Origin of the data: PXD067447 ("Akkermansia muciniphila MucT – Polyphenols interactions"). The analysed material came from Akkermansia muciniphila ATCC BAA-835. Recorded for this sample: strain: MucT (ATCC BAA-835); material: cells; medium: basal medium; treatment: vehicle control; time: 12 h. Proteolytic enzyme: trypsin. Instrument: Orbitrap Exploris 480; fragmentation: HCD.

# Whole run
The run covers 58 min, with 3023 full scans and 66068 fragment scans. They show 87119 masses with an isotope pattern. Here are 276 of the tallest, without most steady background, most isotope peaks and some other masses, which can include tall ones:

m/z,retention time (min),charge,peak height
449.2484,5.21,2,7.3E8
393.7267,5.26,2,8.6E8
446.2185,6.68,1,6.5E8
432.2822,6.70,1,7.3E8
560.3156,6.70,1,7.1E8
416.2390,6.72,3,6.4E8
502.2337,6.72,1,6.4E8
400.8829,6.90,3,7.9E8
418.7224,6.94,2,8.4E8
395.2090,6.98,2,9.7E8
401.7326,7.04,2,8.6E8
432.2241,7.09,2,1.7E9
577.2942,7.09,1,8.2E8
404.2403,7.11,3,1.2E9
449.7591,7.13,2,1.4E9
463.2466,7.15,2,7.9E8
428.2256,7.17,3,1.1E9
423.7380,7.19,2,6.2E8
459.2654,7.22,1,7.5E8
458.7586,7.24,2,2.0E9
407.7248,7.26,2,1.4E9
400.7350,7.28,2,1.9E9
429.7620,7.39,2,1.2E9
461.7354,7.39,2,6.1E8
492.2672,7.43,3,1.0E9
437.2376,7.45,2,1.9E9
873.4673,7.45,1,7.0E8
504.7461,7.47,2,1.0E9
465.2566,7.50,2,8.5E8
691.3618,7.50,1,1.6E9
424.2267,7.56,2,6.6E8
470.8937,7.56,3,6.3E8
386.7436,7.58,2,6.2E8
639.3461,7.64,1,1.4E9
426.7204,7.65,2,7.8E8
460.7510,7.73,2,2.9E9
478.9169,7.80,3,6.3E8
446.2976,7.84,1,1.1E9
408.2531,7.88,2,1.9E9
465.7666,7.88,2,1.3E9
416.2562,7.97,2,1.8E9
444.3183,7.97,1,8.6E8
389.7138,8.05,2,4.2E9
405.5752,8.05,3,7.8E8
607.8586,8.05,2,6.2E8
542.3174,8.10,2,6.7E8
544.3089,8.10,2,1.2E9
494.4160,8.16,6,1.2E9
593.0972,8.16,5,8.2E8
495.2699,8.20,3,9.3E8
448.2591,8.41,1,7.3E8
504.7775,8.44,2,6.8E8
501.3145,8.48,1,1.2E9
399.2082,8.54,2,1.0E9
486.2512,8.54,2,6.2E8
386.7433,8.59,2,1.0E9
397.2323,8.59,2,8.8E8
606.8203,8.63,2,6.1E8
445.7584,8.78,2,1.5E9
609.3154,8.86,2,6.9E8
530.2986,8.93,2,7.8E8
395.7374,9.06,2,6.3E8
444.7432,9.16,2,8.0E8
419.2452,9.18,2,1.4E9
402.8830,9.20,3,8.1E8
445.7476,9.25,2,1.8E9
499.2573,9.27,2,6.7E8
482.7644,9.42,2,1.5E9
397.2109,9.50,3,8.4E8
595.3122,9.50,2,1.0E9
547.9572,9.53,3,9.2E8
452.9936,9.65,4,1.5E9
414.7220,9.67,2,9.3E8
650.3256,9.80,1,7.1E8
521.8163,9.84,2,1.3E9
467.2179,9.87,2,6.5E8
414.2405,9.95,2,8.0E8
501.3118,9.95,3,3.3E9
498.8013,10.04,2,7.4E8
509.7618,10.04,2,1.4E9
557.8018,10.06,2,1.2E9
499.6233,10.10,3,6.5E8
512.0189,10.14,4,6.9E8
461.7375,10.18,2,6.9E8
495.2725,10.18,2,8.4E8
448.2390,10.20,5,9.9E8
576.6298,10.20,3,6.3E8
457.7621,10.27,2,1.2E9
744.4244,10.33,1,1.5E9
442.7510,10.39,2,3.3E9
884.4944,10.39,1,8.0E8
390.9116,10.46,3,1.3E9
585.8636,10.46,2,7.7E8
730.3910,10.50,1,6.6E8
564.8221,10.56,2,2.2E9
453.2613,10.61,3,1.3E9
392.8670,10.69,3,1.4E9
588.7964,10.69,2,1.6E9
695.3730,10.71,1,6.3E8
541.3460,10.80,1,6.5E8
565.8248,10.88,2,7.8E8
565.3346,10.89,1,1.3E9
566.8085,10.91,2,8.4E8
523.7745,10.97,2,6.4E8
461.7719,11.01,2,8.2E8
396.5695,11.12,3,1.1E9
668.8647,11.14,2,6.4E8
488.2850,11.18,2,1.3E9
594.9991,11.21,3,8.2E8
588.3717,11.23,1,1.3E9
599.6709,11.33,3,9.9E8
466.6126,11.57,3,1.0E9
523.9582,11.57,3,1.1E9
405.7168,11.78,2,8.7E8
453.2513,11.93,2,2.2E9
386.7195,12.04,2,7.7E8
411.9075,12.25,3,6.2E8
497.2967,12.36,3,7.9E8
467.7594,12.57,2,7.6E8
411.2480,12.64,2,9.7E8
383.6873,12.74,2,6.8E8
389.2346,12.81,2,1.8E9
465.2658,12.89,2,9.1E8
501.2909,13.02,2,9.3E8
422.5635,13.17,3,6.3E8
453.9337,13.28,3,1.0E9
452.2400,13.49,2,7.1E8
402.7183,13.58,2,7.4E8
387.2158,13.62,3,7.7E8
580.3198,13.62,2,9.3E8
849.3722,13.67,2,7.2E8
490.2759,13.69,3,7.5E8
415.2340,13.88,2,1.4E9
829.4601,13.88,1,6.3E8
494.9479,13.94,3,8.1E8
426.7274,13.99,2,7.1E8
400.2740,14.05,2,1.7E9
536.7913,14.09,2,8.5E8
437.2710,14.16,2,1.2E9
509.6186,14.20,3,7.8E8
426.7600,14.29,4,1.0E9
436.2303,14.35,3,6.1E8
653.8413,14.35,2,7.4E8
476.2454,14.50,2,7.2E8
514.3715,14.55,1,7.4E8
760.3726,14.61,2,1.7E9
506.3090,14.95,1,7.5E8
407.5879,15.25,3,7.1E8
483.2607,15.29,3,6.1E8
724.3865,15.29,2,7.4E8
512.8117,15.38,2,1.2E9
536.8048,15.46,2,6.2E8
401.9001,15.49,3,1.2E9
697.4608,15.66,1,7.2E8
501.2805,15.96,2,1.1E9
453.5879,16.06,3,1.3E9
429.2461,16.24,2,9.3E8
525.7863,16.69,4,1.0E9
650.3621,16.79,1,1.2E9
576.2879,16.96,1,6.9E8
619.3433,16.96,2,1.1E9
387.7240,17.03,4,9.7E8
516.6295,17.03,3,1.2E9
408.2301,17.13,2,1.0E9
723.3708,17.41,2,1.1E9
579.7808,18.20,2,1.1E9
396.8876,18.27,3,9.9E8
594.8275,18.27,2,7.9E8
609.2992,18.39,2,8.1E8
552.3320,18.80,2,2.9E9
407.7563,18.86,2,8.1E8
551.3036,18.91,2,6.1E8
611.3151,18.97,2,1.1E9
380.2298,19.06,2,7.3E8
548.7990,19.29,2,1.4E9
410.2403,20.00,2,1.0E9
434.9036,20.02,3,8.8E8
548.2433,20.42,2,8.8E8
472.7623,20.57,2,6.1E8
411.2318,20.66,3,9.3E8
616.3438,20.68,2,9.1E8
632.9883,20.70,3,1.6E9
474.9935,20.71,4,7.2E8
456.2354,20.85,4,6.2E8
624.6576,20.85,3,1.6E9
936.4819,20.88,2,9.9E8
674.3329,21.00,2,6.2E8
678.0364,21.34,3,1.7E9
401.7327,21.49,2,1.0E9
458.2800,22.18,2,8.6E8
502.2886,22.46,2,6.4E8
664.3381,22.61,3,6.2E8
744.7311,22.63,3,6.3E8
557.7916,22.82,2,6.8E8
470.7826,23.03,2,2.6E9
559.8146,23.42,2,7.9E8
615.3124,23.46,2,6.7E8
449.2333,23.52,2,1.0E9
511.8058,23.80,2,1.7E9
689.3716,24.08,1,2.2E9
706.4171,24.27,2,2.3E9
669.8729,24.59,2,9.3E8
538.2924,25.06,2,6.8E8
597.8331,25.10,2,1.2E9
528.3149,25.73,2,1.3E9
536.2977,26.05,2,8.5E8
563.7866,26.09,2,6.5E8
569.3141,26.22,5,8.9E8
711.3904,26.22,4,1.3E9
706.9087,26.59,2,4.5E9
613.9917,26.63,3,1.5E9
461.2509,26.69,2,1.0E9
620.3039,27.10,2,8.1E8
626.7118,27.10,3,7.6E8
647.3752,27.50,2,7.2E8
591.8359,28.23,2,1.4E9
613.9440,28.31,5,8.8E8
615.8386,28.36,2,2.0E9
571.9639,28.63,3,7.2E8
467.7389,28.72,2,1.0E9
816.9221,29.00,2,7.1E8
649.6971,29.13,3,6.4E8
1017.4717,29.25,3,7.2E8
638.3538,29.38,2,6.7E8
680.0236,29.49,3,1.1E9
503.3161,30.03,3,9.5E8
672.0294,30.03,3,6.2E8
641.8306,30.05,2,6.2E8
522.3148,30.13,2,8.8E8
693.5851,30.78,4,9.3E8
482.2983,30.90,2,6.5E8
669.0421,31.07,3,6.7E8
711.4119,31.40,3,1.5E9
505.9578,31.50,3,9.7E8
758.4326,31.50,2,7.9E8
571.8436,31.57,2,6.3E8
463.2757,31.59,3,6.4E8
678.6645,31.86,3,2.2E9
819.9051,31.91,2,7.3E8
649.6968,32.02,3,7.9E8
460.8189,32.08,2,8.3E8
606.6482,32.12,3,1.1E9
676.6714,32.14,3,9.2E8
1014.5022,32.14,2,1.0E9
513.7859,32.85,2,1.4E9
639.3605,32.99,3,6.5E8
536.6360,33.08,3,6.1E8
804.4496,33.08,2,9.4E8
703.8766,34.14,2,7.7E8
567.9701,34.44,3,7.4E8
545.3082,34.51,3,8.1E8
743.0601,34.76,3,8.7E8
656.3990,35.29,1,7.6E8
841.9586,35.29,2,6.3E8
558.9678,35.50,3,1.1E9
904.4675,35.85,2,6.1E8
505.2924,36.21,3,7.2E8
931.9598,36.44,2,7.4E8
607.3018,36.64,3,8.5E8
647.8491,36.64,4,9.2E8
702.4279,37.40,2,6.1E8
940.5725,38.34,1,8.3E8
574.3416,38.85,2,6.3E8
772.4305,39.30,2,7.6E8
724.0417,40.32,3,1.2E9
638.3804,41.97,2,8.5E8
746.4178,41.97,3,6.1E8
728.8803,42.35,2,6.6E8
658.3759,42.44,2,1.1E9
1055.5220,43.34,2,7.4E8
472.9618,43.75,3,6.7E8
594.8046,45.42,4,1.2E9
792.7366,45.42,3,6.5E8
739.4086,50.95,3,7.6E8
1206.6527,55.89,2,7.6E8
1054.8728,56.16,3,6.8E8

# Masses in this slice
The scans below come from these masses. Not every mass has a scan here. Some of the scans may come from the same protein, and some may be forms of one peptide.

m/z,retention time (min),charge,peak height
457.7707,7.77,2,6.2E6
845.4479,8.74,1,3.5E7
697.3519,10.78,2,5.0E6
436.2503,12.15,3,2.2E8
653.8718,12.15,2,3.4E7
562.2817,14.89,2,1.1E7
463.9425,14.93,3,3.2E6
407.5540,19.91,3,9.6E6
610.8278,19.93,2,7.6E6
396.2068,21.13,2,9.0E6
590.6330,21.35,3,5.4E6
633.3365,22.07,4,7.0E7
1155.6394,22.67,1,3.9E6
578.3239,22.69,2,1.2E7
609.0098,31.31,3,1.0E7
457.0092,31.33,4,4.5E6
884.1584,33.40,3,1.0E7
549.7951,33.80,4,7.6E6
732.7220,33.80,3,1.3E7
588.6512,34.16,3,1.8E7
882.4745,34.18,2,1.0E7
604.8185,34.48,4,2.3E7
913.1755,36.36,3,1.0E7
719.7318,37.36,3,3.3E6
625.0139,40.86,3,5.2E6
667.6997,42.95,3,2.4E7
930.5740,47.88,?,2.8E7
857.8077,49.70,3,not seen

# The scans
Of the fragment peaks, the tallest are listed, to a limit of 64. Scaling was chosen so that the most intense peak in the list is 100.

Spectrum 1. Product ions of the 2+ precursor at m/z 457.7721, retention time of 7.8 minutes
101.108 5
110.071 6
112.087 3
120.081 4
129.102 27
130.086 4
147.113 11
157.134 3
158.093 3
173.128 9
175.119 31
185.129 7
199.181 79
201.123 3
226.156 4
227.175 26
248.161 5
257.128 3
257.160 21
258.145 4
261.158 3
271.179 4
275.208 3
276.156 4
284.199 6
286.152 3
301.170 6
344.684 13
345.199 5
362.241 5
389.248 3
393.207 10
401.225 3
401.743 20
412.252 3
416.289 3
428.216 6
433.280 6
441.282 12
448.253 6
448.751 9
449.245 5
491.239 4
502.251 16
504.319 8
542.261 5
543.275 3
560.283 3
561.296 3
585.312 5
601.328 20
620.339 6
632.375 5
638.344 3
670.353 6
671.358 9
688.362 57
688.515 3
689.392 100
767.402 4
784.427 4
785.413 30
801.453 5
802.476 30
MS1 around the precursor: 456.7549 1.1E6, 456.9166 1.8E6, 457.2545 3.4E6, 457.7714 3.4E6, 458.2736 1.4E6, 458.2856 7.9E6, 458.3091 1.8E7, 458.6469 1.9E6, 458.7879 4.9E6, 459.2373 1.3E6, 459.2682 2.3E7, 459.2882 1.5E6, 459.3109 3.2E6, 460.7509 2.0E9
Best hit: LISPDKNK
ID confidence: 0.99
What each peak is:
- 199.181: a2
- 688.362: y6
- 129.102: y1-H2O
- 227.175: b2
- 601.328: y5
- 344.684: y6²⁺
- 147.113: y1
- 670.353: y6-H2O
- 301.170: y5²⁺
- 428.216: SPDK internal
- 801.453: y7
- 101.108: imm(K)
- 130.086: y1-NH3
- 784.427: y7-NH3
- 389.248: y3
- 261.158: y2
- 401.225: y7²⁺

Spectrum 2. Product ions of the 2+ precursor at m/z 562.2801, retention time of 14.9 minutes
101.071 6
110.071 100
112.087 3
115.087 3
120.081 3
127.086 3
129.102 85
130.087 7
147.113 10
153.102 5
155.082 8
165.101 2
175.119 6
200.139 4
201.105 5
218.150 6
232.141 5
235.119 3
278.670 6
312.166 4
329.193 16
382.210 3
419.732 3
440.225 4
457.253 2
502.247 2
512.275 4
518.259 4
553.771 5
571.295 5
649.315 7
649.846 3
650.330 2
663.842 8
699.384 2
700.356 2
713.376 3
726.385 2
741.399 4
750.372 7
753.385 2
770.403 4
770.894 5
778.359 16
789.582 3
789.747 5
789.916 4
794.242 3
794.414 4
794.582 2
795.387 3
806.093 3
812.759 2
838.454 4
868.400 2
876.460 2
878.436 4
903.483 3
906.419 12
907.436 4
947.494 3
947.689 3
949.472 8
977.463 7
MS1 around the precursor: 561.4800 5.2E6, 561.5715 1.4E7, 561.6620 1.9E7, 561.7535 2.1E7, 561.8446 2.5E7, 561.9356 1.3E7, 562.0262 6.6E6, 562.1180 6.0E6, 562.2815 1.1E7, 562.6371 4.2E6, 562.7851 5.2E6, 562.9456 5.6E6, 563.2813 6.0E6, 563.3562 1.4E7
Best hit: VRDMFEQAK
ID confidence: 0.90
What each peak is:
- 129.102: y1-H2O
- 778.359: b6
- 906.419: b7
- 147.113: y1
- 649.315: b5
- 977.463: b8
- 130.087: y1-NH3
- 101.071: imm(Q)
- 218.150: y2
- 553.771: precursor-NH3²⁺
- 200.139: y2-H2O
- 120.081: imm(F)
- 112.087: imm(R-NH3)
- 502.247: b4
- 868.400: y7

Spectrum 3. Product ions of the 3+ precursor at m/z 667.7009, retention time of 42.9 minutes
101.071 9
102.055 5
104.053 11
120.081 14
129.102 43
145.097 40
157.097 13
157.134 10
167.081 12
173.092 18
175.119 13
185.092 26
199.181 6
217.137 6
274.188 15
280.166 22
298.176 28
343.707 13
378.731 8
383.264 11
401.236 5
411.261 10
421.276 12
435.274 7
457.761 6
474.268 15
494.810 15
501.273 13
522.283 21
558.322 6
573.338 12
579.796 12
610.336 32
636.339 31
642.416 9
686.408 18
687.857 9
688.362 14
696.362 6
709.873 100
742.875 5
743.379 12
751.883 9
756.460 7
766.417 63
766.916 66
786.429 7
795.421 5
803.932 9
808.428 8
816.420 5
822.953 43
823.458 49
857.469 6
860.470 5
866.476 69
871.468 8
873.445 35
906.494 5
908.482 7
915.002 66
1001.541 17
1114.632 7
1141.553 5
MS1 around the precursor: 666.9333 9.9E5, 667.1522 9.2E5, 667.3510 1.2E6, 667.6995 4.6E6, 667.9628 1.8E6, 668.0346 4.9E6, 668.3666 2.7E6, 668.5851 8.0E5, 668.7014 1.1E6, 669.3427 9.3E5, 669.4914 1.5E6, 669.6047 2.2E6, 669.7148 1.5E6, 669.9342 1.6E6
Best hit: TAPSLIFIDEIDAVGRQR
ID confidence: 0.99
What each peak is:
- 709.873: y12²⁺
- 866.476: y15²⁺
- 766.916: y13²⁺ isotope
- 915.002: y16²⁺
- 766.417: y13²⁺
- 823.458: y14²⁺ isotope
- 822.953: y14²⁺
- 129.102: VG-CO internal
- 145.097: a2
- 610.336: y16³⁺
- 636.339: y11²⁺
- 298.176: PSL internal
- 185.092: PS internal
- 280.166: PSL-H2O internal
- 522.283: y9²⁺
- 686.408: y6
- 173.092: b2
- 120.081: imm(F)
- 157.097: VG internal
- 175.119: y1
- 343.707: y6²⁺
- 579.796: y10²⁺
- 167.081: PS-H2O internal
- 411.261: PSLI internal
- 101.071: imm(Q)
- 457.761: y8²⁺
- 857.469: y15-H2O²⁺
- 102.055: imm(E)
- 906.494: y16-NH3²⁺
- 1141.553: y10-NH3

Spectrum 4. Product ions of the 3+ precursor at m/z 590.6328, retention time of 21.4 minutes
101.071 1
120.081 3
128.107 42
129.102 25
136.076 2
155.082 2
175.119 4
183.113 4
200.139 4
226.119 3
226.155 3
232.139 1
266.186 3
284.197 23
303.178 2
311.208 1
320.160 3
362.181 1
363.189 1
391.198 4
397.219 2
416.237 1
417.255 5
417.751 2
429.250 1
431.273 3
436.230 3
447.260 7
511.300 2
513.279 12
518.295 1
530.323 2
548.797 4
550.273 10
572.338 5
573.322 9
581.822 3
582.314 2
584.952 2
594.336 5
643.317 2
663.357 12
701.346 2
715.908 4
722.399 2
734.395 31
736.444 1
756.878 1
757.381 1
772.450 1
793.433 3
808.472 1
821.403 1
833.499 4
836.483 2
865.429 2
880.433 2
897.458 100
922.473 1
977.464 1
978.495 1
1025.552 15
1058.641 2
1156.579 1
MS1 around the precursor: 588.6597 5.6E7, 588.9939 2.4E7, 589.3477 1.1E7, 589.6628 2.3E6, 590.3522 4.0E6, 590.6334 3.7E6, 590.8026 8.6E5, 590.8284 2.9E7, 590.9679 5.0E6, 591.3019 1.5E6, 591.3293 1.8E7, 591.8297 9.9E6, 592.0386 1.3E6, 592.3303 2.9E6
Best hit: KENLESFEAQYKAGR
ID confidence: 0.90
What each peak is:
- 594.336: y5
- 175.119: y1
- 793.433: y7
- 120.081: imm(F)
- 431.273: y4
- 303.178: y3
- 584.952: precursor-NH3³⁺
- 722.399: y6
- 397.219: y7²⁺
- 643.317: y11²⁺
- 701.346: b6
- 136.076: imm(Y)
- 232.139: y2
- 922.473: y8
- 977.464: b8
- 1156.579: y10
- 101.071: imm(Q)
- 757.381: y13²⁺ isotope
- 756.878: y13²⁺
- 821.403: y14²⁺

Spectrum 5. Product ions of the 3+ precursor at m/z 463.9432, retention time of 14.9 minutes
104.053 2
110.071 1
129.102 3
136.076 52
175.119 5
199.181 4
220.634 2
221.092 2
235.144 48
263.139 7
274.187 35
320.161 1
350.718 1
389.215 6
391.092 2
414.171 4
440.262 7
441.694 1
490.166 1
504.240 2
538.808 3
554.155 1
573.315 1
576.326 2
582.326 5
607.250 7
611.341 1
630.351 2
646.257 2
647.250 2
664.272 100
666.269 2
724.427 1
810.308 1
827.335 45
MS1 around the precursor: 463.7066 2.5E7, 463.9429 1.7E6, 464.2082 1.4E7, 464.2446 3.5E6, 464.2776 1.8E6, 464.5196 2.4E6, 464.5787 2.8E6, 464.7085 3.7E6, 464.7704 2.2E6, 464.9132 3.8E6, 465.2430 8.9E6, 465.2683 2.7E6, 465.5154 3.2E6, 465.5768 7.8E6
Best hit: LISPDKNKVTFK
ID confidence: 0.60
Next best: other (confidence 0.40)
What each peak is:
- 582.326: y10²⁺
- 199.181: a2
- 538.808: y9²⁺
- 129.102: y1-H2O
- 630.351: y11-NH3²⁺
- 573.315: y10-H2O²⁺
Looks chimeric with: VYGCDDVR, 2+, precursor 463.71. Ions: y1 175.119, b2 263.139, y2 274.187, b3 320.161, y3 389.215, y4 504.240, y5 607.250, y6 664.272, y7 827.335

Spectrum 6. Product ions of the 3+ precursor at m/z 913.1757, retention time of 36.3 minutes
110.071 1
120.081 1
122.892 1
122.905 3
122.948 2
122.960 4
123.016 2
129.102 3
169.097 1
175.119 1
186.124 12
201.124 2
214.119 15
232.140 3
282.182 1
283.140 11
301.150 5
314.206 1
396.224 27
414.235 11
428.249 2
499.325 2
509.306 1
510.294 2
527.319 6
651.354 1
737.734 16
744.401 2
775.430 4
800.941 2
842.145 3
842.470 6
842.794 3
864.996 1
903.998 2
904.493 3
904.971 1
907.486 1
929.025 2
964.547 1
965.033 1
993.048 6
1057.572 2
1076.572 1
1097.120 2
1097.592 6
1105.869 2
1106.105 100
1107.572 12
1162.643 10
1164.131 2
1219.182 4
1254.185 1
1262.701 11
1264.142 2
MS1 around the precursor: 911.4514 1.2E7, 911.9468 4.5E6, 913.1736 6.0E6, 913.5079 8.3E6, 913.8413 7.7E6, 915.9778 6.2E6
Best hit: NVSLIPEGAQKLSVPEFNRLALEGR
ID confidence: 0.99
What each peak is:
- 1106.105: y20²⁺
- 396.224: b4-H2O
- 214.119: b2
- 186.124: a2
- 283.140: b3-H2O
- 414.235: b4
- 1262.701: y23²⁺
- 1162.643: y21²⁺
- 1097.592: y20-NH3²⁺
- 993.048: y18²⁺
- 527.319: b5
- 301.150: b3
- 1219.182: y22²⁺
- 232.140: y2
- 499.325: a5
- 800.941: y14²⁺
- 201.124: SL internal
- 1057.572: y19²⁺
- 929.025: y16²⁺
- 510.294: b5-NH3
- 744.401: y13²⁺
- 651.354: y11²⁺
- 509.306: b5-H2O
- 1254.185: y23-NH3²⁺
- 120.081: imm(F)
- 864.996: y15²⁺
- 907.486: precursor-NH3³⁺
- 964.547: y17²⁺
- 175.119: y1
- 314.206: SLI internal

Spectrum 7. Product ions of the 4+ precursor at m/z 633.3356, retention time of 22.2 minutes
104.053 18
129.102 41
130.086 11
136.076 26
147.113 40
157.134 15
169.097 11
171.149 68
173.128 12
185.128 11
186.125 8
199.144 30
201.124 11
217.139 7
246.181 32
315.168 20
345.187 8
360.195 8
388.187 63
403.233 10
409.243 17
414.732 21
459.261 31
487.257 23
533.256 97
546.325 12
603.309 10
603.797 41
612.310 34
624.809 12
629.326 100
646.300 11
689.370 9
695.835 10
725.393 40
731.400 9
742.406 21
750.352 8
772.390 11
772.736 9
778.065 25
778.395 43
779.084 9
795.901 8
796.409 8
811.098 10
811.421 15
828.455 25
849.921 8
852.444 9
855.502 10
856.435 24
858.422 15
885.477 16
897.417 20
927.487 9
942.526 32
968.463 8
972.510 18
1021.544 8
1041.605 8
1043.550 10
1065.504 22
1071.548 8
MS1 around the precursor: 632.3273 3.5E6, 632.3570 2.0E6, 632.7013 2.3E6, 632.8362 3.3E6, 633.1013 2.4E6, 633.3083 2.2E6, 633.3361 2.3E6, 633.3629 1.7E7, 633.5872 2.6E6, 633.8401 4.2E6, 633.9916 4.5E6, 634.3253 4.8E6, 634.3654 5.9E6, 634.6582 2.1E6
Best hit: VVESPYRTEEGKNVSLIPEGAQK
ID confidence: 0.90
What each peak is:
- 629.326: y6
- 171.149: a2
- 778.395: y21³⁺ isotope
- 129.102: y1-H2O
- 725.393: y7-NH3
- 147.113: y1
- 612.310: y6-NH3
- 942.526: y9
- 199.144: b2
- 136.076: imm(Y)
- 778.065: y21³⁺
- 742.406: y7
- 315.168: y6²⁺
- 130.086: y1-NH3
- 811.098: y22³⁺
- 403.233: y4
- 855.502: y8
- 1041.605: y10
Looks chimeric with: RPSGVDIMASGPNAGTQLK, 3+, precursor 633.66. Ions: y5 546.325, y8 828.455, b8 856.435, y9 885.477, y10 972.510, y11 1043.550

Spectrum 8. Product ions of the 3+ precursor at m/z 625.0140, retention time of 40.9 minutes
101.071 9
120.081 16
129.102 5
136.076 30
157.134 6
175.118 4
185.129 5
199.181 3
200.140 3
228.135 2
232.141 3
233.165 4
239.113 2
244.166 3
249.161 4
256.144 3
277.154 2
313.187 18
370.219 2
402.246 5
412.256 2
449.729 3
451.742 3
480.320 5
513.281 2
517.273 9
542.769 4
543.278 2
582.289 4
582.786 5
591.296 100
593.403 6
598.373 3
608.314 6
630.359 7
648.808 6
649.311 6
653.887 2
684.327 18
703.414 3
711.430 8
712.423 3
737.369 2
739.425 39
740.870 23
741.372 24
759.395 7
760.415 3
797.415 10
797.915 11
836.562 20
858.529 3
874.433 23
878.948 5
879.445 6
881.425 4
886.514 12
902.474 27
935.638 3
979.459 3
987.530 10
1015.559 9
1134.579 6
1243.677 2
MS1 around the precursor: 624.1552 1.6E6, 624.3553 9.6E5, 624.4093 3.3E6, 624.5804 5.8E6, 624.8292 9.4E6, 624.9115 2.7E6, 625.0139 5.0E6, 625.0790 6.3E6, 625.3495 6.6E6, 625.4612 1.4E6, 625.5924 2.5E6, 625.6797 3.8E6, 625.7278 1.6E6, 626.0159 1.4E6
Best hit: RTAPSLIFIDEIDAVGR
ID confidence: 0.99
What each peak is:
- 874.433: y8
- 120.081: imm(F)
- 886.514: b8
- 987.530: y9
- 517.273: y5
- 759.395: y7
- 630.359: y6
- 1134.579: y10
- 402.246: y4
- 175.118: y1
- 232.141: y2
- 1243.677: b11
- 370.219: b7²⁺
- 513.281: b5

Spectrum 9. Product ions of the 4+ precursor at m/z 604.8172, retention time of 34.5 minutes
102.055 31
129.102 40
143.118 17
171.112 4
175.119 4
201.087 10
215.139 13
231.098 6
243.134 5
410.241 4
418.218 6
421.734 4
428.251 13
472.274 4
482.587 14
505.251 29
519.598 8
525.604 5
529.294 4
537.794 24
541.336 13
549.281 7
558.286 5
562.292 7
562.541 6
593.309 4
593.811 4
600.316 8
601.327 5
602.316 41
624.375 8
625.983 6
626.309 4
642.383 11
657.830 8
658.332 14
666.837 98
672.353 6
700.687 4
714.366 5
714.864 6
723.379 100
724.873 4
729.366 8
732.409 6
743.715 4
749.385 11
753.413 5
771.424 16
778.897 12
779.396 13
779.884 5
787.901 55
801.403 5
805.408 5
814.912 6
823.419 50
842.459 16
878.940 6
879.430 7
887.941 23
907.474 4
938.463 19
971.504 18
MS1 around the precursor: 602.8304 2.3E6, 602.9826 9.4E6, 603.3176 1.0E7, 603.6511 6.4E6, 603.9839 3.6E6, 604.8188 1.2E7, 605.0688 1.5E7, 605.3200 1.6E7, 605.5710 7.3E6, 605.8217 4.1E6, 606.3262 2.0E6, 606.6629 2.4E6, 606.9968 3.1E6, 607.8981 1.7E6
Best hit: GLKEITEAELEEARDKVSWGR
ID confidence: 0.99
What each peak is:
- 723.379: y12²⁺
- 666.837: y11²⁺
- 787.901: y13²⁺
- 823.419: y14²⁺
- 602.316: y10²⁺
- 102.055: imm(E)
- 505.251: y4
- 537.794: y9²⁺
- 887.941: y15²⁺
- 938.463: y16²⁺
- 971.504: b9
- 143.118: a2
- 842.459: b8
- 771.424: b7
- 482.587: y12³⁺
- 428.251: b4
- 541.336: b5
- 779.396: y13-H2O²⁺ isotope
- 215.139: IT internal
- 778.897: y13-H2O²⁺
- 749.385: y19³⁺
- 642.383: b6
- 201.087: EA internal
- 657.830: y11-H2O²⁺
- 624.375: b6-H2O
- 600.316: precursor-H2O⁴⁺
- 562.292: y19⁴⁺
- 879.430: y15-NH3²⁺
- 549.281: y14³⁺
- 562.541: y19⁴⁺ isotope
- 418.218: y3
- 625.983: y16³⁺
- 714.864: y12-NH3²⁺
- 231.098: TE internal
- 732.409: y6
- 814.912: y14-NH3²⁺
- 878.940: y15-H2O²⁺
- 753.413: b7-H2O
- 243.134: EI internal
- 714.366: y12-H2O²⁺
- 525.604: y13³⁺
- 593.811: y10-H2O²⁺ isotope
- 410.241: b4-H2O
- 593.309: y10-H2O²⁺
- 171.112: b2
- 175.119: y1
- 472.274: KEIT internal
- 421.734: b8²⁺

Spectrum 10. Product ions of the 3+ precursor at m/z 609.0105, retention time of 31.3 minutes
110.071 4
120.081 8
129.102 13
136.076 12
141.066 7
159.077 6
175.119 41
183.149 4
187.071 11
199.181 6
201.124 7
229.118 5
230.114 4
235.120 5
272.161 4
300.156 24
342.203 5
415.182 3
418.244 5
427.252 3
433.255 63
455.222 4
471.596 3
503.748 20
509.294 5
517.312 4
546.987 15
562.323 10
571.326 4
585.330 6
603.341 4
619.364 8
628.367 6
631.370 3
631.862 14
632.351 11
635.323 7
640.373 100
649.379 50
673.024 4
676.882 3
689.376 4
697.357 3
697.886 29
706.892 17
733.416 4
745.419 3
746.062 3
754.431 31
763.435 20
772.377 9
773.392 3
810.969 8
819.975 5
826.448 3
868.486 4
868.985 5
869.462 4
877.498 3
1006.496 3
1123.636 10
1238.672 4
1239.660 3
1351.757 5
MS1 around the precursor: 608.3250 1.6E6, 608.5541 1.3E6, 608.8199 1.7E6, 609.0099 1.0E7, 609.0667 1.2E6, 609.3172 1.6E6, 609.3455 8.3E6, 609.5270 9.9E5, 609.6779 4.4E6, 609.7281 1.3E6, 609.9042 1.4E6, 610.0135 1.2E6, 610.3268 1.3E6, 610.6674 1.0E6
Best hit: ADILDPALLRPGRFDR
ID confidence: 0.90
What each peak is:
- 640.373: y11-H2O²⁺
- 649.379: y11²⁺
- 175.119: y1
- 754.431: y13-H2O²⁺
- 697.886: y12-H2O²⁺
- 300.156: b3
- 763.435: y13²⁺
- 706.892: y12²⁺
- 546.987: y14³⁺
- 187.071: b2
- 120.081: imm(F)
- 810.969: y14-H2O²⁺
- 201.124: DI-CO internal
- 159.077: a2
- 585.330: y15³⁺
- 868.985: y15-H2O²⁺ isotope
- 229.118: DI internal
- 819.975: y14²⁺
- 342.203: DIL internal
- 509.294: y13³⁺
- 868.486: y15-H2O²⁺
- 272.161: a3
- 877.498: y15²⁺

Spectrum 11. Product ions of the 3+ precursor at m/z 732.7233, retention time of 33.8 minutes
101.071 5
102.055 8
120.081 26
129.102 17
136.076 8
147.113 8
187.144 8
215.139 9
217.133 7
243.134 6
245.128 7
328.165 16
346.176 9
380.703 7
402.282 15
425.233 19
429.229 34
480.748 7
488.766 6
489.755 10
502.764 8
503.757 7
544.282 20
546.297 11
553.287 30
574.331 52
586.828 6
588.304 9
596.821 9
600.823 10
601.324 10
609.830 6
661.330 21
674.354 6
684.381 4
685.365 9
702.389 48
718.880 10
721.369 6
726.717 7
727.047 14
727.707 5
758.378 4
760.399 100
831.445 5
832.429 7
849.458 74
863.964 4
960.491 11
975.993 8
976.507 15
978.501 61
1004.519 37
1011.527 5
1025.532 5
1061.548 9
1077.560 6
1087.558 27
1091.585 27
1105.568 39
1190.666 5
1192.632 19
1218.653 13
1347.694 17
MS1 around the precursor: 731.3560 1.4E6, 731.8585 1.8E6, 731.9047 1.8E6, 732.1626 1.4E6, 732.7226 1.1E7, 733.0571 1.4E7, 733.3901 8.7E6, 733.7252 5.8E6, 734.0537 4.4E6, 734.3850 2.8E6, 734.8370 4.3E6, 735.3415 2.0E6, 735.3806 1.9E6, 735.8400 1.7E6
Best hit: FERVEVPFTLEFQGDRVK
ID confidence: 0.99
What each peak is:
- 760.399: b6
- 849.458: y7
- 978.501: y8
- 574.331: y5
- 702.389: y6
- 1105.568: b9
- 1004.519: b8
- 429.229: b7²⁺
- 553.287: b9²⁺
- 1087.558: b9-H2O
- 1091.585: y9
- 120.081: imm(F)
- 661.330: b5
- 544.282: b9-H2O²⁺
- 425.233: y7²⁺
- 1192.632: y10
- 1347.694: b11
- 129.102: y1-H2O
- 328.165: PFT-H2O internal
- 402.282: y3
- 727.047: precursor-NH3³⁺
- 1218.653: b10
- 960.491: y8-H2O
- 546.297: y9²⁺
- 718.880: y12²⁺
- 601.324: b10-H2O²⁺ isotope
- 600.823: b10-H2O²⁺
- 489.755: y8²⁺
- 588.304: y10-NH3²⁺
- 596.821: y10²⁺
- 685.365: y6-NH3
- 215.139: TL internal
- 346.176: PFT internal
- 187.144: TL-CO internal
- 502.764: b8²⁺
- 147.113: y1
- 975.993: b16²⁺
- 102.055: imm(E)
- 726.717: precursor-H2O³⁺
- 480.748: y8-H2O²⁺
- 217.133: PF-CO internal
- 832.429: y7-NH3
- 245.128: PF internal
- 380.703: b6²⁺
- 674.354: b11²⁺
- 243.134: LE internal
- 609.830: b10²⁺
- 101.071: imm(Q)
- 831.445: y7-H2O
- 1025.532: b17²⁺
- 684.381: y6-H2O

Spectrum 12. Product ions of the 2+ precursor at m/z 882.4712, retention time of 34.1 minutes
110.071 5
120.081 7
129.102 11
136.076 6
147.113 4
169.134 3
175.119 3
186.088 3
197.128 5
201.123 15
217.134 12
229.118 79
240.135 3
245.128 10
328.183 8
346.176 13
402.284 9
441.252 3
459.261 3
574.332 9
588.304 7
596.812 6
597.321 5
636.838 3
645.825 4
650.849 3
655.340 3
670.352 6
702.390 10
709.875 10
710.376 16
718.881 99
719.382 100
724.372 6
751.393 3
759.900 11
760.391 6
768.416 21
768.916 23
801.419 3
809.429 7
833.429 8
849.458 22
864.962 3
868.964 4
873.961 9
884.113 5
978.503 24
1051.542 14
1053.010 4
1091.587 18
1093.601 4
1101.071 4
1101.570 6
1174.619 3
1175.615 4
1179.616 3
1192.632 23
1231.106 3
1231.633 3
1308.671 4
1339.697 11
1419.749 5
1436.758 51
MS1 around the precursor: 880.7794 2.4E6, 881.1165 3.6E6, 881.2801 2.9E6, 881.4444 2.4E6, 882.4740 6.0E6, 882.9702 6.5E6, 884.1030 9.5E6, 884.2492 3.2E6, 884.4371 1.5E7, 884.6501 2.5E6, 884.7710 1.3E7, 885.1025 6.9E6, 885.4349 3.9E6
Compared with scan 11, this peptide measures about 432.22 Da lighter. Recurring here: that scan's y3, y5, y6, y7, y8, y9, y10 and y12²⁺. Moved by the same mass: that scan's b6 to 328.183 (b3 here).
Best hit: VEVPFTLEFQGDRVK
ID confidence: 0.99
What each peak is:
- 719.382: y12²⁺ isotope
- 718.881: y12²⁺
- 229.118: b2
- 1436.758: y12
- 978.503: y8
- 1192.632: y10
- 768.916: y13²⁺ isotope
- 849.458: y7
- 768.416: y13²⁺
- 1091.587: y9
- 710.376: y12-NH3²⁺
- 201.123: a2
- 346.176: PFT internal
- 217.134: PF-CO internal
- 129.102: y1-H2O
- 1339.697: y11
- 759.900: y13-NH3²⁺
- 709.875: y12-H2O²⁺
- 245.128: PF internal
- 702.390: y6
- 402.284: y3
- 873.961: precursor-NH3²⁺
- 574.332: y5
- 328.183: b3
- 588.304: y10-NH3²⁺
- 120.081: imm(F)
- 670.352: y11²⁺
- 197.128: VP internal
- 147.113: y1
- 1175.615: y10-NH3
- 169.134: VP-CO internal
- 1174.619: y10-H2O
- 459.261: PFTL internal
- 655.340: b6-H2O
- 186.088: QG internal

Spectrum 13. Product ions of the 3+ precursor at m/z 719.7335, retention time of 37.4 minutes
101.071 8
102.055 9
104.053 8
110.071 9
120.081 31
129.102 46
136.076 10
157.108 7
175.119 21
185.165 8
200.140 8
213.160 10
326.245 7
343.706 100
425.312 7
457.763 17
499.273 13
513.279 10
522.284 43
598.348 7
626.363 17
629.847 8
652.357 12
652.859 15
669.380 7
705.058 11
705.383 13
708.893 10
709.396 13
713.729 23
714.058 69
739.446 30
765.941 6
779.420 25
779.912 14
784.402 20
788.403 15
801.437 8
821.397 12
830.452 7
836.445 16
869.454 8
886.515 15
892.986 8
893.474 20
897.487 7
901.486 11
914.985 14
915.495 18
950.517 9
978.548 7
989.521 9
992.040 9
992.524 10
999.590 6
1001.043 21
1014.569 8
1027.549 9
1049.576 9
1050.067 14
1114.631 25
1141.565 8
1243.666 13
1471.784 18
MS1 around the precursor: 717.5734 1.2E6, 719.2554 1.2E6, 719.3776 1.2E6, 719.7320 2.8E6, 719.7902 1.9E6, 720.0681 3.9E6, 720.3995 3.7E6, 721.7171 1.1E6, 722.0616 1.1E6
Relative to scan 3, this peptide measures about 156.10 Da heavier. Shared peaks include scan 3's y1, y6²⁺, y8²⁺ and y9²⁺.
Best hit: RTAPSLIFIDEIDAVGRQR
ID confidence: 0.99
What each peak is:
- 343.706: y6²⁺
- 714.058: precursor-NH3³⁺
- 522.284: y9²⁺
- 120.081: imm(F)
- 739.446: b7
- 1114.631: b10
- 713.729: precursor-H2O³⁺
- 175.119: y1
- 1001.043: y18²⁺
- 784.402: y7-NH3
- 1471.784: b13
- 457.763: y8²⁺
- 626.363: b6
- 886.515: b8
- 499.273: y4-NH3
- 1243.666: b11
- 992.524: y18-NH3²⁺
- 513.279: b5
- 950.517: y17²⁺
- 992.040: b18²⁺
- 102.055: imm(E)
- 1141.565: y10-NH3
- 801.437: y7
- 101.071: imm(Q)
- 157.108: y1-H2O
- 598.348: y5-NH3
- 897.487: y8-NH3
- 669.380: y6-NH3

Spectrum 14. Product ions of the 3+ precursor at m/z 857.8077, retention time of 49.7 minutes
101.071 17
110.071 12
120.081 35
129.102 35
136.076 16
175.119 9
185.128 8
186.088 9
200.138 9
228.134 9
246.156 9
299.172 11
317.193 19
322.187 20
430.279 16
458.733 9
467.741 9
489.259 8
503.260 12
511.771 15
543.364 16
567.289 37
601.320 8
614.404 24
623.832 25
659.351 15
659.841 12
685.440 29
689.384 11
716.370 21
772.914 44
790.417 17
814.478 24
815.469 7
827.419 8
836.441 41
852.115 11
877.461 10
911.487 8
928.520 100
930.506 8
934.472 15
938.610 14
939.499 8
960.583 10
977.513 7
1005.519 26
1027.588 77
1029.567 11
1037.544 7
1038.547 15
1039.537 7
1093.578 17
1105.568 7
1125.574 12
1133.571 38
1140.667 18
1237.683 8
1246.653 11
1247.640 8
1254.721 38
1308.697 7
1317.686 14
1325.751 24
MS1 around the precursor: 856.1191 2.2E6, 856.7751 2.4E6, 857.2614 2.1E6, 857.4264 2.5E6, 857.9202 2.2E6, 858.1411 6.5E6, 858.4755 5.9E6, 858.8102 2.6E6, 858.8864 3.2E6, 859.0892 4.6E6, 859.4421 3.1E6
Best hit: IARGTSGFSGAQLANLVNEAALLAAR
ID confidence: 0.99
What each peak is:
- 928.520: y9
- 1027.588: y10
- 772.914: b16²⁺
- 1133.571: b12
- 1254.721: y12
- 567.289: b12²⁺
- 120.081: imm(F)
- 685.440: y7
- 1005.519: b11
- 623.832: b13²⁺
- 614.404: y6
- 814.478: y8
- 1325.751: y13
- 716.370: b15²⁺
- 317.193: y3
- 1140.667: y11
- 101.071: imm(Q)
- 790.417: b8
- 430.279: y4
- 543.364: y5
- 659.351: b14²⁺
- 934.472: b10
- 1317.686: b14
- 503.260: b11²⁺
- 299.172: LAN internal
- 1246.653: b13
- 877.461: b9
- 175.119: y1
- 467.741: b10²⁺
- 200.138: NL-CO internal
- 186.088: AN internal
- 458.733: b10-H2O²⁺
- 246.156: y2
- 228.134: NL internal
- 185.128: b2
- 911.487: y9-NH3
- 1237.683: y12-NH3
- 977.513: a11
- 1105.568: a12

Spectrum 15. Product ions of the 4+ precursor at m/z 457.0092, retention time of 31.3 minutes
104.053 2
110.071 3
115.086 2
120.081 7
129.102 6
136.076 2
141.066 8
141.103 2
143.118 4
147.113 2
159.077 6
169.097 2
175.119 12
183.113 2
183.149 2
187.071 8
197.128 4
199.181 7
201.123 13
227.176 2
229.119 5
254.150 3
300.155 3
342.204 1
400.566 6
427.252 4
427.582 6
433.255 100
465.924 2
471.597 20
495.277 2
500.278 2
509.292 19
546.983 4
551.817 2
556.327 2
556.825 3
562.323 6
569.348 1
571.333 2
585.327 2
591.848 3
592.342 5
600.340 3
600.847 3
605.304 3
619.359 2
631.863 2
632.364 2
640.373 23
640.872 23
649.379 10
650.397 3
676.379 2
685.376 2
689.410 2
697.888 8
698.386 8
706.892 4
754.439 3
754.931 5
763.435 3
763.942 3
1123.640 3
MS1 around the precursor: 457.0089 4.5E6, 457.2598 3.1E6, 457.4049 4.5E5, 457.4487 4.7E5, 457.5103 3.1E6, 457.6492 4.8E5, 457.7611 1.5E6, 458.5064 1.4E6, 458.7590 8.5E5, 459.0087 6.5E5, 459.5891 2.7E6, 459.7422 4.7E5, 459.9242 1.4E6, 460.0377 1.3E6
Same neutral mass as scan 10, in a different charge state and at about the same time. Recurring here: scan 10's b3, y1, y11²⁺, y12²⁺, y13²⁺, y13³⁺, y14³⁺ and y15³⁺.
Best hit: ADILDPALLRPGRFDR
ID confidence: 0.90
What each peak is:
- 433.255: y11³⁺
- 640.872: y11-NH3²⁺
- 640.373: y11-H2O²⁺
- 471.597: y12³⁺
- 509.292: y13³⁺
- 201.123: DI-CO internal
- 175.119: y1
- 649.379: y11²⁺
- 187.071: b2
- 698.386: y12-H2O²⁺ isotope
- 697.888: y12-H2O²⁺
- 120.081: imm(F)
- 199.181: IL-CO internal
- 159.077: a2
- 592.342: y10-NH3²⁺
- 229.119: DI internal
- 706.892: y12²⁺
- 546.983: y14³⁺
- 300.155: b3
- 763.942: y13²⁺ isotope
- 763.435: y13²⁺
- 600.847: y10²⁺
- 556.825: y9-NH3²⁺
- 591.848: y10-H2O²⁺
- 227.176: IL internal
- 556.327: y9-H2O²⁺
- 500.278: y8-NH3²⁺
- 585.327: y15³⁺
- 141.103: PA-CO internal
- 169.097: PA internal
- 342.204: DIL internal

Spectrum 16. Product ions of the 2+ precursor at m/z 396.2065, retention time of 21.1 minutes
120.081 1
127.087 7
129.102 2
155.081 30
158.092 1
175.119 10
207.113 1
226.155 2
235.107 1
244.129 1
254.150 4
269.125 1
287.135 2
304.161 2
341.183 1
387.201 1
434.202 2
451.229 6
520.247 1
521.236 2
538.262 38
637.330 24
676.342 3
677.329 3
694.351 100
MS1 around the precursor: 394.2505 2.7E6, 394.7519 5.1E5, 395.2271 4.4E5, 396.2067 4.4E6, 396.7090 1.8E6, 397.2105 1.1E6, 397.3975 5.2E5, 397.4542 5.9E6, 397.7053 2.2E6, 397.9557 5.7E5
Best hit: PGVSFER
ID confidence: 0.99
What each peak is:
- 694.351: y6
- 538.262: y4
- 155.081: b2
- 637.330: y5
- 175.119: y1
- 127.087: a2
- 451.229: y3
- 254.150: b3
- 677.329: y6-NH3
- 676.342: y6-H2O
- 226.155: a3
- 287.135: y2-NH3
- 521.236: y4-NH3
- 304.161: y2
- 434.202: y3-NH3
- 120.081: imm(F)
- 158.092: y1-NH3
- 235.107: SF internal
- 341.183: b4
- 520.247: y4-H2O
- 207.113: SF-CO internal
- 244.129: GVS internal
- 387.201: precursor-H2O²⁺

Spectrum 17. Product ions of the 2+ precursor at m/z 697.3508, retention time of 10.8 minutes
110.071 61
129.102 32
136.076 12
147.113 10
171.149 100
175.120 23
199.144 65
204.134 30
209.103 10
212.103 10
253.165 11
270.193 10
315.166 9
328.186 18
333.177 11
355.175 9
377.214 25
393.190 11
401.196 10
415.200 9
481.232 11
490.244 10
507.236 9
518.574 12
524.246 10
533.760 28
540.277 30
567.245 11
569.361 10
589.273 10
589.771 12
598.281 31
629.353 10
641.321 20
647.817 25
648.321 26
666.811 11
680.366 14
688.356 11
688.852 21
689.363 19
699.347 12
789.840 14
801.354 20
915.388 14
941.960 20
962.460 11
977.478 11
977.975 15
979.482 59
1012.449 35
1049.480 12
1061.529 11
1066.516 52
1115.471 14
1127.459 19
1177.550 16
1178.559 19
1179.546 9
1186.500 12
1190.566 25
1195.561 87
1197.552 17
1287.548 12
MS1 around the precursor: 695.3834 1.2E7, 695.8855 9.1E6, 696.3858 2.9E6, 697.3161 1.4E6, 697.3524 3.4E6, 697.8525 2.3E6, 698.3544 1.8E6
Best hit: VVESPYRTEEGK
ID confidence: 0.99
What each peak is:
- 171.149: a2
- 1195.561: y10
- 199.144: b2
- 979.482: y8
- 1066.516: y9
- 129.102: y1-H2O
- 598.281: y10²⁺
- 204.134: y2
- 533.760: y9²⁺
- 648.321: y11²⁺ isotope
- 1190.566: b10
- 647.817: y11²⁺
- 1178.559: y10-H2O isotope
- 328.186: b3
- 1177.550: y10-H2O
- 136.076: imm(Y)
- 589.771: y10-NH3²⁺
- 1049.480: y9-NH3
- 1061.529: b9
- 333.177: y3
- 962.460: y8-NH3
- 490.244: y8²⁺
- 147.113: y1
- 589.273: y10-H2O²⁺
- 315.166: y3-H2O

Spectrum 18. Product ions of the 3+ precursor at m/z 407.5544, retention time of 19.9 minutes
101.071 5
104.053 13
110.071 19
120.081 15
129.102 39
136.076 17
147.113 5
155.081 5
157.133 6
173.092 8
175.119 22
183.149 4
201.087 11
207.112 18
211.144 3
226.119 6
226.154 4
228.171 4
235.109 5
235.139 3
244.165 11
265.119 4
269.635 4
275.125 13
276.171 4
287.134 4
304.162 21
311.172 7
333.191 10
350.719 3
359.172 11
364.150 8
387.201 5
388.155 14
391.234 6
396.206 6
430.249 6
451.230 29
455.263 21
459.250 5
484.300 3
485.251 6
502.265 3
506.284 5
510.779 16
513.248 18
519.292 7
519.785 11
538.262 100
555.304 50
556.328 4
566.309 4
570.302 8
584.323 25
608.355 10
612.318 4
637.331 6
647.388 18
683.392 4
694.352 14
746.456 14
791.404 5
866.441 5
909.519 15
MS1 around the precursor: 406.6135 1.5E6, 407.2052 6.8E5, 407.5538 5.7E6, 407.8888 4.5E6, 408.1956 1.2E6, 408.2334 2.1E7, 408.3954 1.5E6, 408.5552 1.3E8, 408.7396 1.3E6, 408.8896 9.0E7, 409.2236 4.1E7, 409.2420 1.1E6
Compared with scan 16, the neutral mass is about 429.24 Da heavier. Recurring here: scan 16's y1, y2, y3, y4, y5 and y6. Moved by the same mass: scan 16's b2 to 584.323 (b6 here), b3 to 683.392 (b7 here).
Best hit: VKMAPGVSFER
ID confidence: 0.98
What each peak is:
- 538.262: y4
- 451.230: y3
- 584.323: b6
- 175.119: y1
- 304.162: y2
- 207.112: b4-NH3²⁺
- 120.081: imm(F)
- 694.352: y6
- 104.053: imm(M)
- 333.191: b7-H2O²⁺
- 364.150: SFE internal
- 396.206: y7²⁺
- 637.331: y5
- 226.119: y3²⁺
- 430.249: b4
- 387.201: y7-H2O²⁺
- 155.081: PG internal
- 791.404: y7
- 235.109: SF internal
- 459.250: b9²⁺
- 287.134: y2-NH3
- 269.635: y4²⁺
- 566.309: b6-H2O
- 556.328: a6
- 683.392: b7
- 228.171: b2
- 211.144: b2-NH3
Looks chimeric with: IAEYVKQFPK, 3+, precursor 408.23. Ions: y1 147.113, y2 244.165, y3 391.234, y4 519.292, y5 647.388, y6 746.456, y7 909.519

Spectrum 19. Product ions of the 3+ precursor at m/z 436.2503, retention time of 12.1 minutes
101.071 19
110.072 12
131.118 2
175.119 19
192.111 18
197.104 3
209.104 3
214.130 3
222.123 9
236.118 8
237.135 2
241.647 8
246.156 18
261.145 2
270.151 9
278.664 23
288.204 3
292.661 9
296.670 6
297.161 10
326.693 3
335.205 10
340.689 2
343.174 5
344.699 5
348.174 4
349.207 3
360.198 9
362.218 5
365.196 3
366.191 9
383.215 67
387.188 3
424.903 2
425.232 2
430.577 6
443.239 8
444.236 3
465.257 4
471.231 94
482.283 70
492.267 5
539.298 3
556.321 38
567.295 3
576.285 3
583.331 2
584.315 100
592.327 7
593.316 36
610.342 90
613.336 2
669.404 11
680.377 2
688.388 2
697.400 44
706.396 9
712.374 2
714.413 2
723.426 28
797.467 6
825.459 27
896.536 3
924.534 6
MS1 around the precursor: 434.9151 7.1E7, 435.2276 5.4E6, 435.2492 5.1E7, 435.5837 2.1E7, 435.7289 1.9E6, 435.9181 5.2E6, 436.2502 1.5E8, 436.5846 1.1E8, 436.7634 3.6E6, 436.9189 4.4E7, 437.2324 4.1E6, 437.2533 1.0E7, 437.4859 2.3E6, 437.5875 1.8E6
Best hit: GREQILQVHAR
ID confidence: 0.99
What each peak is:
- 584.315: b5
- 471.231: b4
- 610.342: y5
- 482.283: y4
- 383.215: y3
- 697.400: b6
- 556.321: a5
- 593.316: y5-NH3
- 723.426: y6
- 825.459: b7
- 175.119: y1
- 101.071: imm(Q)
- 246.156: y2
- 192.111: y3²⁺
- 110.072: imm(H)
- 669.404: a6
- 297.161: y5-NH3²⁺
- 366.191: y3-NH3
- 292.661: b5²⁺
- 706.396: y6-NH3
- 241.647: y4²⁺
- 443.239: a4
- 236.118: b4²⁺
- 430.577: precursor-NH3³⁺
- 924.534: b8
- 797.467: a7
- 362.218: y6²⁺
- 343.174: b3
- 465.257: y4-NH3
- 365.196: QVH internal
- 197.104: b2-NH3
- 349.207: b6²⁺
- 896.536: a8
- 214.130: b2
- 209.104: HA internal
- 680.377: b6-NH3
- 340.689: b6-NH3²⁺
- 237.135: VH internal

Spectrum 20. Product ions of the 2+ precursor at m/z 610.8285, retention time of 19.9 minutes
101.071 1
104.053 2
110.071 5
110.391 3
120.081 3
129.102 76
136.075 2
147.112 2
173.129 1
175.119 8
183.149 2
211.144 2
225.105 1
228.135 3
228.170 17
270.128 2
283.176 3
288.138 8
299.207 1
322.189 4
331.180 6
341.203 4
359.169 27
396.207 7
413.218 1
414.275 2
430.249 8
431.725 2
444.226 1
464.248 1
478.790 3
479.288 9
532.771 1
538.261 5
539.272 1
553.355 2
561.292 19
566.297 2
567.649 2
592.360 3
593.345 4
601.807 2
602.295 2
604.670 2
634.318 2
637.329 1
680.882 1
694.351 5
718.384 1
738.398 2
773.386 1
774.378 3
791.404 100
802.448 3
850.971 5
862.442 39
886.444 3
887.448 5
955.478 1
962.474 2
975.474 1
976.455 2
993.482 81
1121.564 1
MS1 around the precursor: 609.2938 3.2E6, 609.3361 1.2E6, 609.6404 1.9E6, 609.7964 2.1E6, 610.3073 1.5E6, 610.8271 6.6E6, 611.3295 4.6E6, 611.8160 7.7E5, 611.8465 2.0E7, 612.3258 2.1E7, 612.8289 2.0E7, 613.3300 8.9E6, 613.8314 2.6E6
Same neutral mass as scan 18, at another charge and at about the same time. Shared peaks include scan 18's b2, b4, y1, y4, y5, y6, y7 and y7²⁺.
Best hit: VKMAPGVSFER
ID confidence: 0.99
What each peak is:
- 791.404: y7
- 993.482: y9
- 862.442: y8
- 561.292: y10²⁺
- 228.170: b2
- 430.249: b4
- 175.119: y1
- 396.207: y7²⁺
- 331.180: KMA internal
- 694.351: y6
- 538.261: y4
- 341.203: b3-H2O
- 774.378: y7-NH3
- 120.081: imm(F)
- 211.144: b2-NH3
- 431.725: y8²⁺
- 104.053: imm(M)
- 976.455: y9-NH3
- 975.474: y9-H2O
- 637.329: y5
- 773.386: y7-H2O
- 413.218: b4-NH3

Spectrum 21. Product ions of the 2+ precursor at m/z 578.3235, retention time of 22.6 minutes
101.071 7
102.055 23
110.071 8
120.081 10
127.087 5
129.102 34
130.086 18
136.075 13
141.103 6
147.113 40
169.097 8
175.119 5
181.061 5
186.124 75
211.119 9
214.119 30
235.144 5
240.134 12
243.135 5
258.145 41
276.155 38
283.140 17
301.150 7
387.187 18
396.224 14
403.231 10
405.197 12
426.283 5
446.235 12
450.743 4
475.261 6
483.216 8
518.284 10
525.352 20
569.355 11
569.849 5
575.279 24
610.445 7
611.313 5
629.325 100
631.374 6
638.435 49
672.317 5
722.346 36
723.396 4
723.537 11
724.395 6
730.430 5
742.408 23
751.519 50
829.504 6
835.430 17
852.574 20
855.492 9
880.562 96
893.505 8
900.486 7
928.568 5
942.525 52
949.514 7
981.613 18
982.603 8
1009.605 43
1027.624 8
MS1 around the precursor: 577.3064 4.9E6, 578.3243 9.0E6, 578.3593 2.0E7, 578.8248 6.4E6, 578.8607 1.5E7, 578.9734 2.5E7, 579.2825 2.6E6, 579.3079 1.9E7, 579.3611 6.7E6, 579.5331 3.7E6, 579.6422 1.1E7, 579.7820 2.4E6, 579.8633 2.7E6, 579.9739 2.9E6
Against scan 7, this peptide measures about 1374.68 Da lighter. Recurring here: scan 7's y1, y4, y6, y7, y8 and y9.
Best hit: NVSLIPEGAQK
ID confidence: 0.99
What each peak is:
- 629.325: y6
- 186.124: a2
- 942.525: y9
- 258.145: y2-NH3
- 147.113: y1
- 129.102: y1-H2O
- 214.119: b2
- 102.055: imm(E)
- 742.408: y7
- 130.086: y1-NH3
- 283.140: b3-H2O
- 396.224: b4-H2O
- 403.231: y4
- 855.492: y8
- 483.216: PEGAQ internal
- 101.071: imm(Q)
- 301.150: b3
- 724.395: y7-H2O
- 611.313: y6-H2O
Looks chimeric with: ARVVVLLEEK, 2+, precursor 578.36. Ions: y2 276.155, y3 405.197, b4 426.283, y4 518.284, b5 525.352, b6 638.435, y6 730.430, b7 751.519, y7 829.504, b8 880.562, y8 928.568, b9 1009.605

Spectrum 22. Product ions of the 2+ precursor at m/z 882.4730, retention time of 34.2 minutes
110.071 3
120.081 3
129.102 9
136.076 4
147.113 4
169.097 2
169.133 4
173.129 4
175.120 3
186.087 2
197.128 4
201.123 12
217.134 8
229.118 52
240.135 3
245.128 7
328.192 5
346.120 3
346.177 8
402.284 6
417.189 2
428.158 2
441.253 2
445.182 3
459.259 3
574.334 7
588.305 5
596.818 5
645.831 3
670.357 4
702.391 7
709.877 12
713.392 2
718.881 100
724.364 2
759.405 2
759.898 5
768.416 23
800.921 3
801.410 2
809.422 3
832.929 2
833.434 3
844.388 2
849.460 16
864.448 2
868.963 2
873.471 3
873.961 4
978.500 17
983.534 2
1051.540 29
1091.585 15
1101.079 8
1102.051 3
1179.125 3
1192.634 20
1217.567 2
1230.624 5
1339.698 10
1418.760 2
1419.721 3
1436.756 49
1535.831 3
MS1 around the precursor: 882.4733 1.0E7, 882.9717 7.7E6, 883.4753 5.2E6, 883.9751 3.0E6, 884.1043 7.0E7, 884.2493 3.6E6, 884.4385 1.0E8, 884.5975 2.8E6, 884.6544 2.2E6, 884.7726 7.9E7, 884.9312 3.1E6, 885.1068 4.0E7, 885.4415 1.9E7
The same precursor as scan 12 and at about the same time. Recurring here: scan 12's y8, y9, y10, y11, y11²⁺, y12, y12²⁺ and y13²⁺.
Best hit: VEVPFTLEFQGDRVK
ID confidence: 0.99
What each peak is:
- 718.881: y12²⁺
- 229.118: b2
- 1436.756: y12
- 768.416: y13²⁺
- 1192.634: y10
- 978.500: y8
- 849.460: y7
- 1091.585: y9
- 201.123: a2
- 709.877: y12-H2O²⁺
- 1339.698: y11
- 129.102: y1-H2O
- 217.134: PF-CO internal
- 346.177: PFT internal
- 245.128: PF internal
- 574.334: y5
- 702.391: y6
- 402.284: y3
- 596.818: y10²⁺
- 328.192: b3
- 588.305: y10-NH3²⁺
- 670.357: y11²⁺
- 147.113: y1
- 873.961: precursor-NH3²⁺
- 197.128: VP internal
- 169.133: VP-CO internal
- 120.081: imm(F)
- 833.434: y14²⁺ isotope
- 873.471: precursor-H2O²⁺
- 1419.721: y12-NH3
- 809.422: b14²⁺
- 459.259: PFTL internal
- 1535.831: y13
- 186.087: QG internal
- 1418.760: y12-H2O
- 832.929: y14²⁺
- 759.405: y13-H2O²⁺

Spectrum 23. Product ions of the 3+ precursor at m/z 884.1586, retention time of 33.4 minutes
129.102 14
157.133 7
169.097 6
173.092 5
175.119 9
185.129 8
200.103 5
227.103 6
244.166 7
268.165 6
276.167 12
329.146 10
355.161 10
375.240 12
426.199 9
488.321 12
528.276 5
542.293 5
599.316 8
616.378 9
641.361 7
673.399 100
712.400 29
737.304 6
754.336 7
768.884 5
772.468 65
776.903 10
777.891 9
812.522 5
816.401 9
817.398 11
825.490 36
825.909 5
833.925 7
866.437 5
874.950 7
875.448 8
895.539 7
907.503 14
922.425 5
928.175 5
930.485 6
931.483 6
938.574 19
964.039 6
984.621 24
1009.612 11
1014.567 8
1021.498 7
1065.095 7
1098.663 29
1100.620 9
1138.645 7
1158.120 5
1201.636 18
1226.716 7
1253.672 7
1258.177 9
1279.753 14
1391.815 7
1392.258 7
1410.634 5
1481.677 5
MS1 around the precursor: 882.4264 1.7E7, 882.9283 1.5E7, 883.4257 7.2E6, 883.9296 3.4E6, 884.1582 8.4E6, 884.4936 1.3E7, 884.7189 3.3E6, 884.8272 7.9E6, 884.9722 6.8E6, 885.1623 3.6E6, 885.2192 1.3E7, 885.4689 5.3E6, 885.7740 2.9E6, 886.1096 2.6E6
Best hit: IAGGKDGIILAEDGNQNVLVGQIVTR
ID confidence: 0.99
What each peak is:
- 673.399: y6
- 772.468: y7
- 825.490: b9
- 712.400: b8
- 1098.663: y10
- 984.621: y9
- 938.574: b10
- 276.167: y2
- 488.321: y4
- 1009.612: b11
- 776.903: b16²⁺
- 175.119: y1
- 616.378: y5
- 875.448: b18-NH3²⁺ isotope
- 599.316: b7
- 185.129: b2
- 1138.645: b12
- 157.133: a2
- 833.925: b17²⁺
- 874.950: b18-NH3²⁺
- 1226.716: y11
- 1253.672: b13
- 931.483: b19-NH3²⁺
- 542.293: b6
Looks chimeric with: QAEPEQAPAVISDATTIGEGYKPAVAEPKLVMPK, 4+, precursor 884.72. Ions: b2 200.103, y2 244.166, b3 329.146, b4 426.199, b7 754.336, b9 922.425, b10 1021.498, y12 1279.753

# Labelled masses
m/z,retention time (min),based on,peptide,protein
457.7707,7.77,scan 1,LISPDKNK,ftsH
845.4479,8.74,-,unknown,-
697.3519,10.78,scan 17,VVESPYRTEEGK,ftsH
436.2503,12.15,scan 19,GREQILQVHAR,ftsH
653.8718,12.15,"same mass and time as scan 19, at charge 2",GREQILQVHAR,ftsH
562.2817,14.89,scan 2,VRDMFEQAK,ftsH
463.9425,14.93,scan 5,LISPDKNKVTFK (uncertain),"ftsH, if the peptide is right"
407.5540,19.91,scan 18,VKMAPGVSFER,ftsH
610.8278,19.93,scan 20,VKMAPGVSFER,ftsH
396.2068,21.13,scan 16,PGVSFER,ftsH
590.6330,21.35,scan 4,KENLESFEAQYKAGR,ftsH
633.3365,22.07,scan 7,VVESPYRTEEGKNVSLIPEGAQK,ftsH
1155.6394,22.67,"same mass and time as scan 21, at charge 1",NVSLIPEGAQK,ftsH
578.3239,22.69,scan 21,NVSLIPEGAQK,ftsH
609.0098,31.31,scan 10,ADILDPALLRPGRFDR,ftsH
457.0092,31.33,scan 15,ADILDPALLRPGRFDR,ftsH
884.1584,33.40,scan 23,IAGGKDGIILAEDGNQNVLVGQIVTR,ftsH
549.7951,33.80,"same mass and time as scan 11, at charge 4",FERVEVPFTLEFQGDRVK,ftsH
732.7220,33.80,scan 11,FERVEVPFTLEFQGDRVK,ftsH
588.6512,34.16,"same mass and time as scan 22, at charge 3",VEVPFTLEFQGDRVK,ftsH
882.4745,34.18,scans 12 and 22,VEVPFTLEFQGDRVK,ftsH
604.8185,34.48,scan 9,GLKEITEAELEEARDKVSWGR,ftsH
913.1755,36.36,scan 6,NVSLIPEGAQKLSVPEFNRLALEGR,ftsH
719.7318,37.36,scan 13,RTAPSLIFIDEIDAVGRQR,ftsH
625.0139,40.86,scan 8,RTAPSLIFIDEIDAVGR,ftsH
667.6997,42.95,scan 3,TAPSLIFIDEIDAVGRQR,ftsH
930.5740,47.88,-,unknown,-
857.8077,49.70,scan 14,IARGTSGFSGAQLANLVNEAALLAAR,ftsH

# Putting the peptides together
- Scans 1, 2, 3, 4, 6, 7, 8, 9, 10, 11, 12, 13, 14, 15, 16, 17, 18, 19, 20, 21, 22 and 23: 19 peptides of ATP-dependent zinc metalloprotease FtsH (ftsH, B2UMY1). These scans cover residues 51-65, 130-192, 208-225, 282-289, 374-401, 441-456, 467-477, 479-515 and 517-537 of its 812 residues. Scan 5 may belong here too.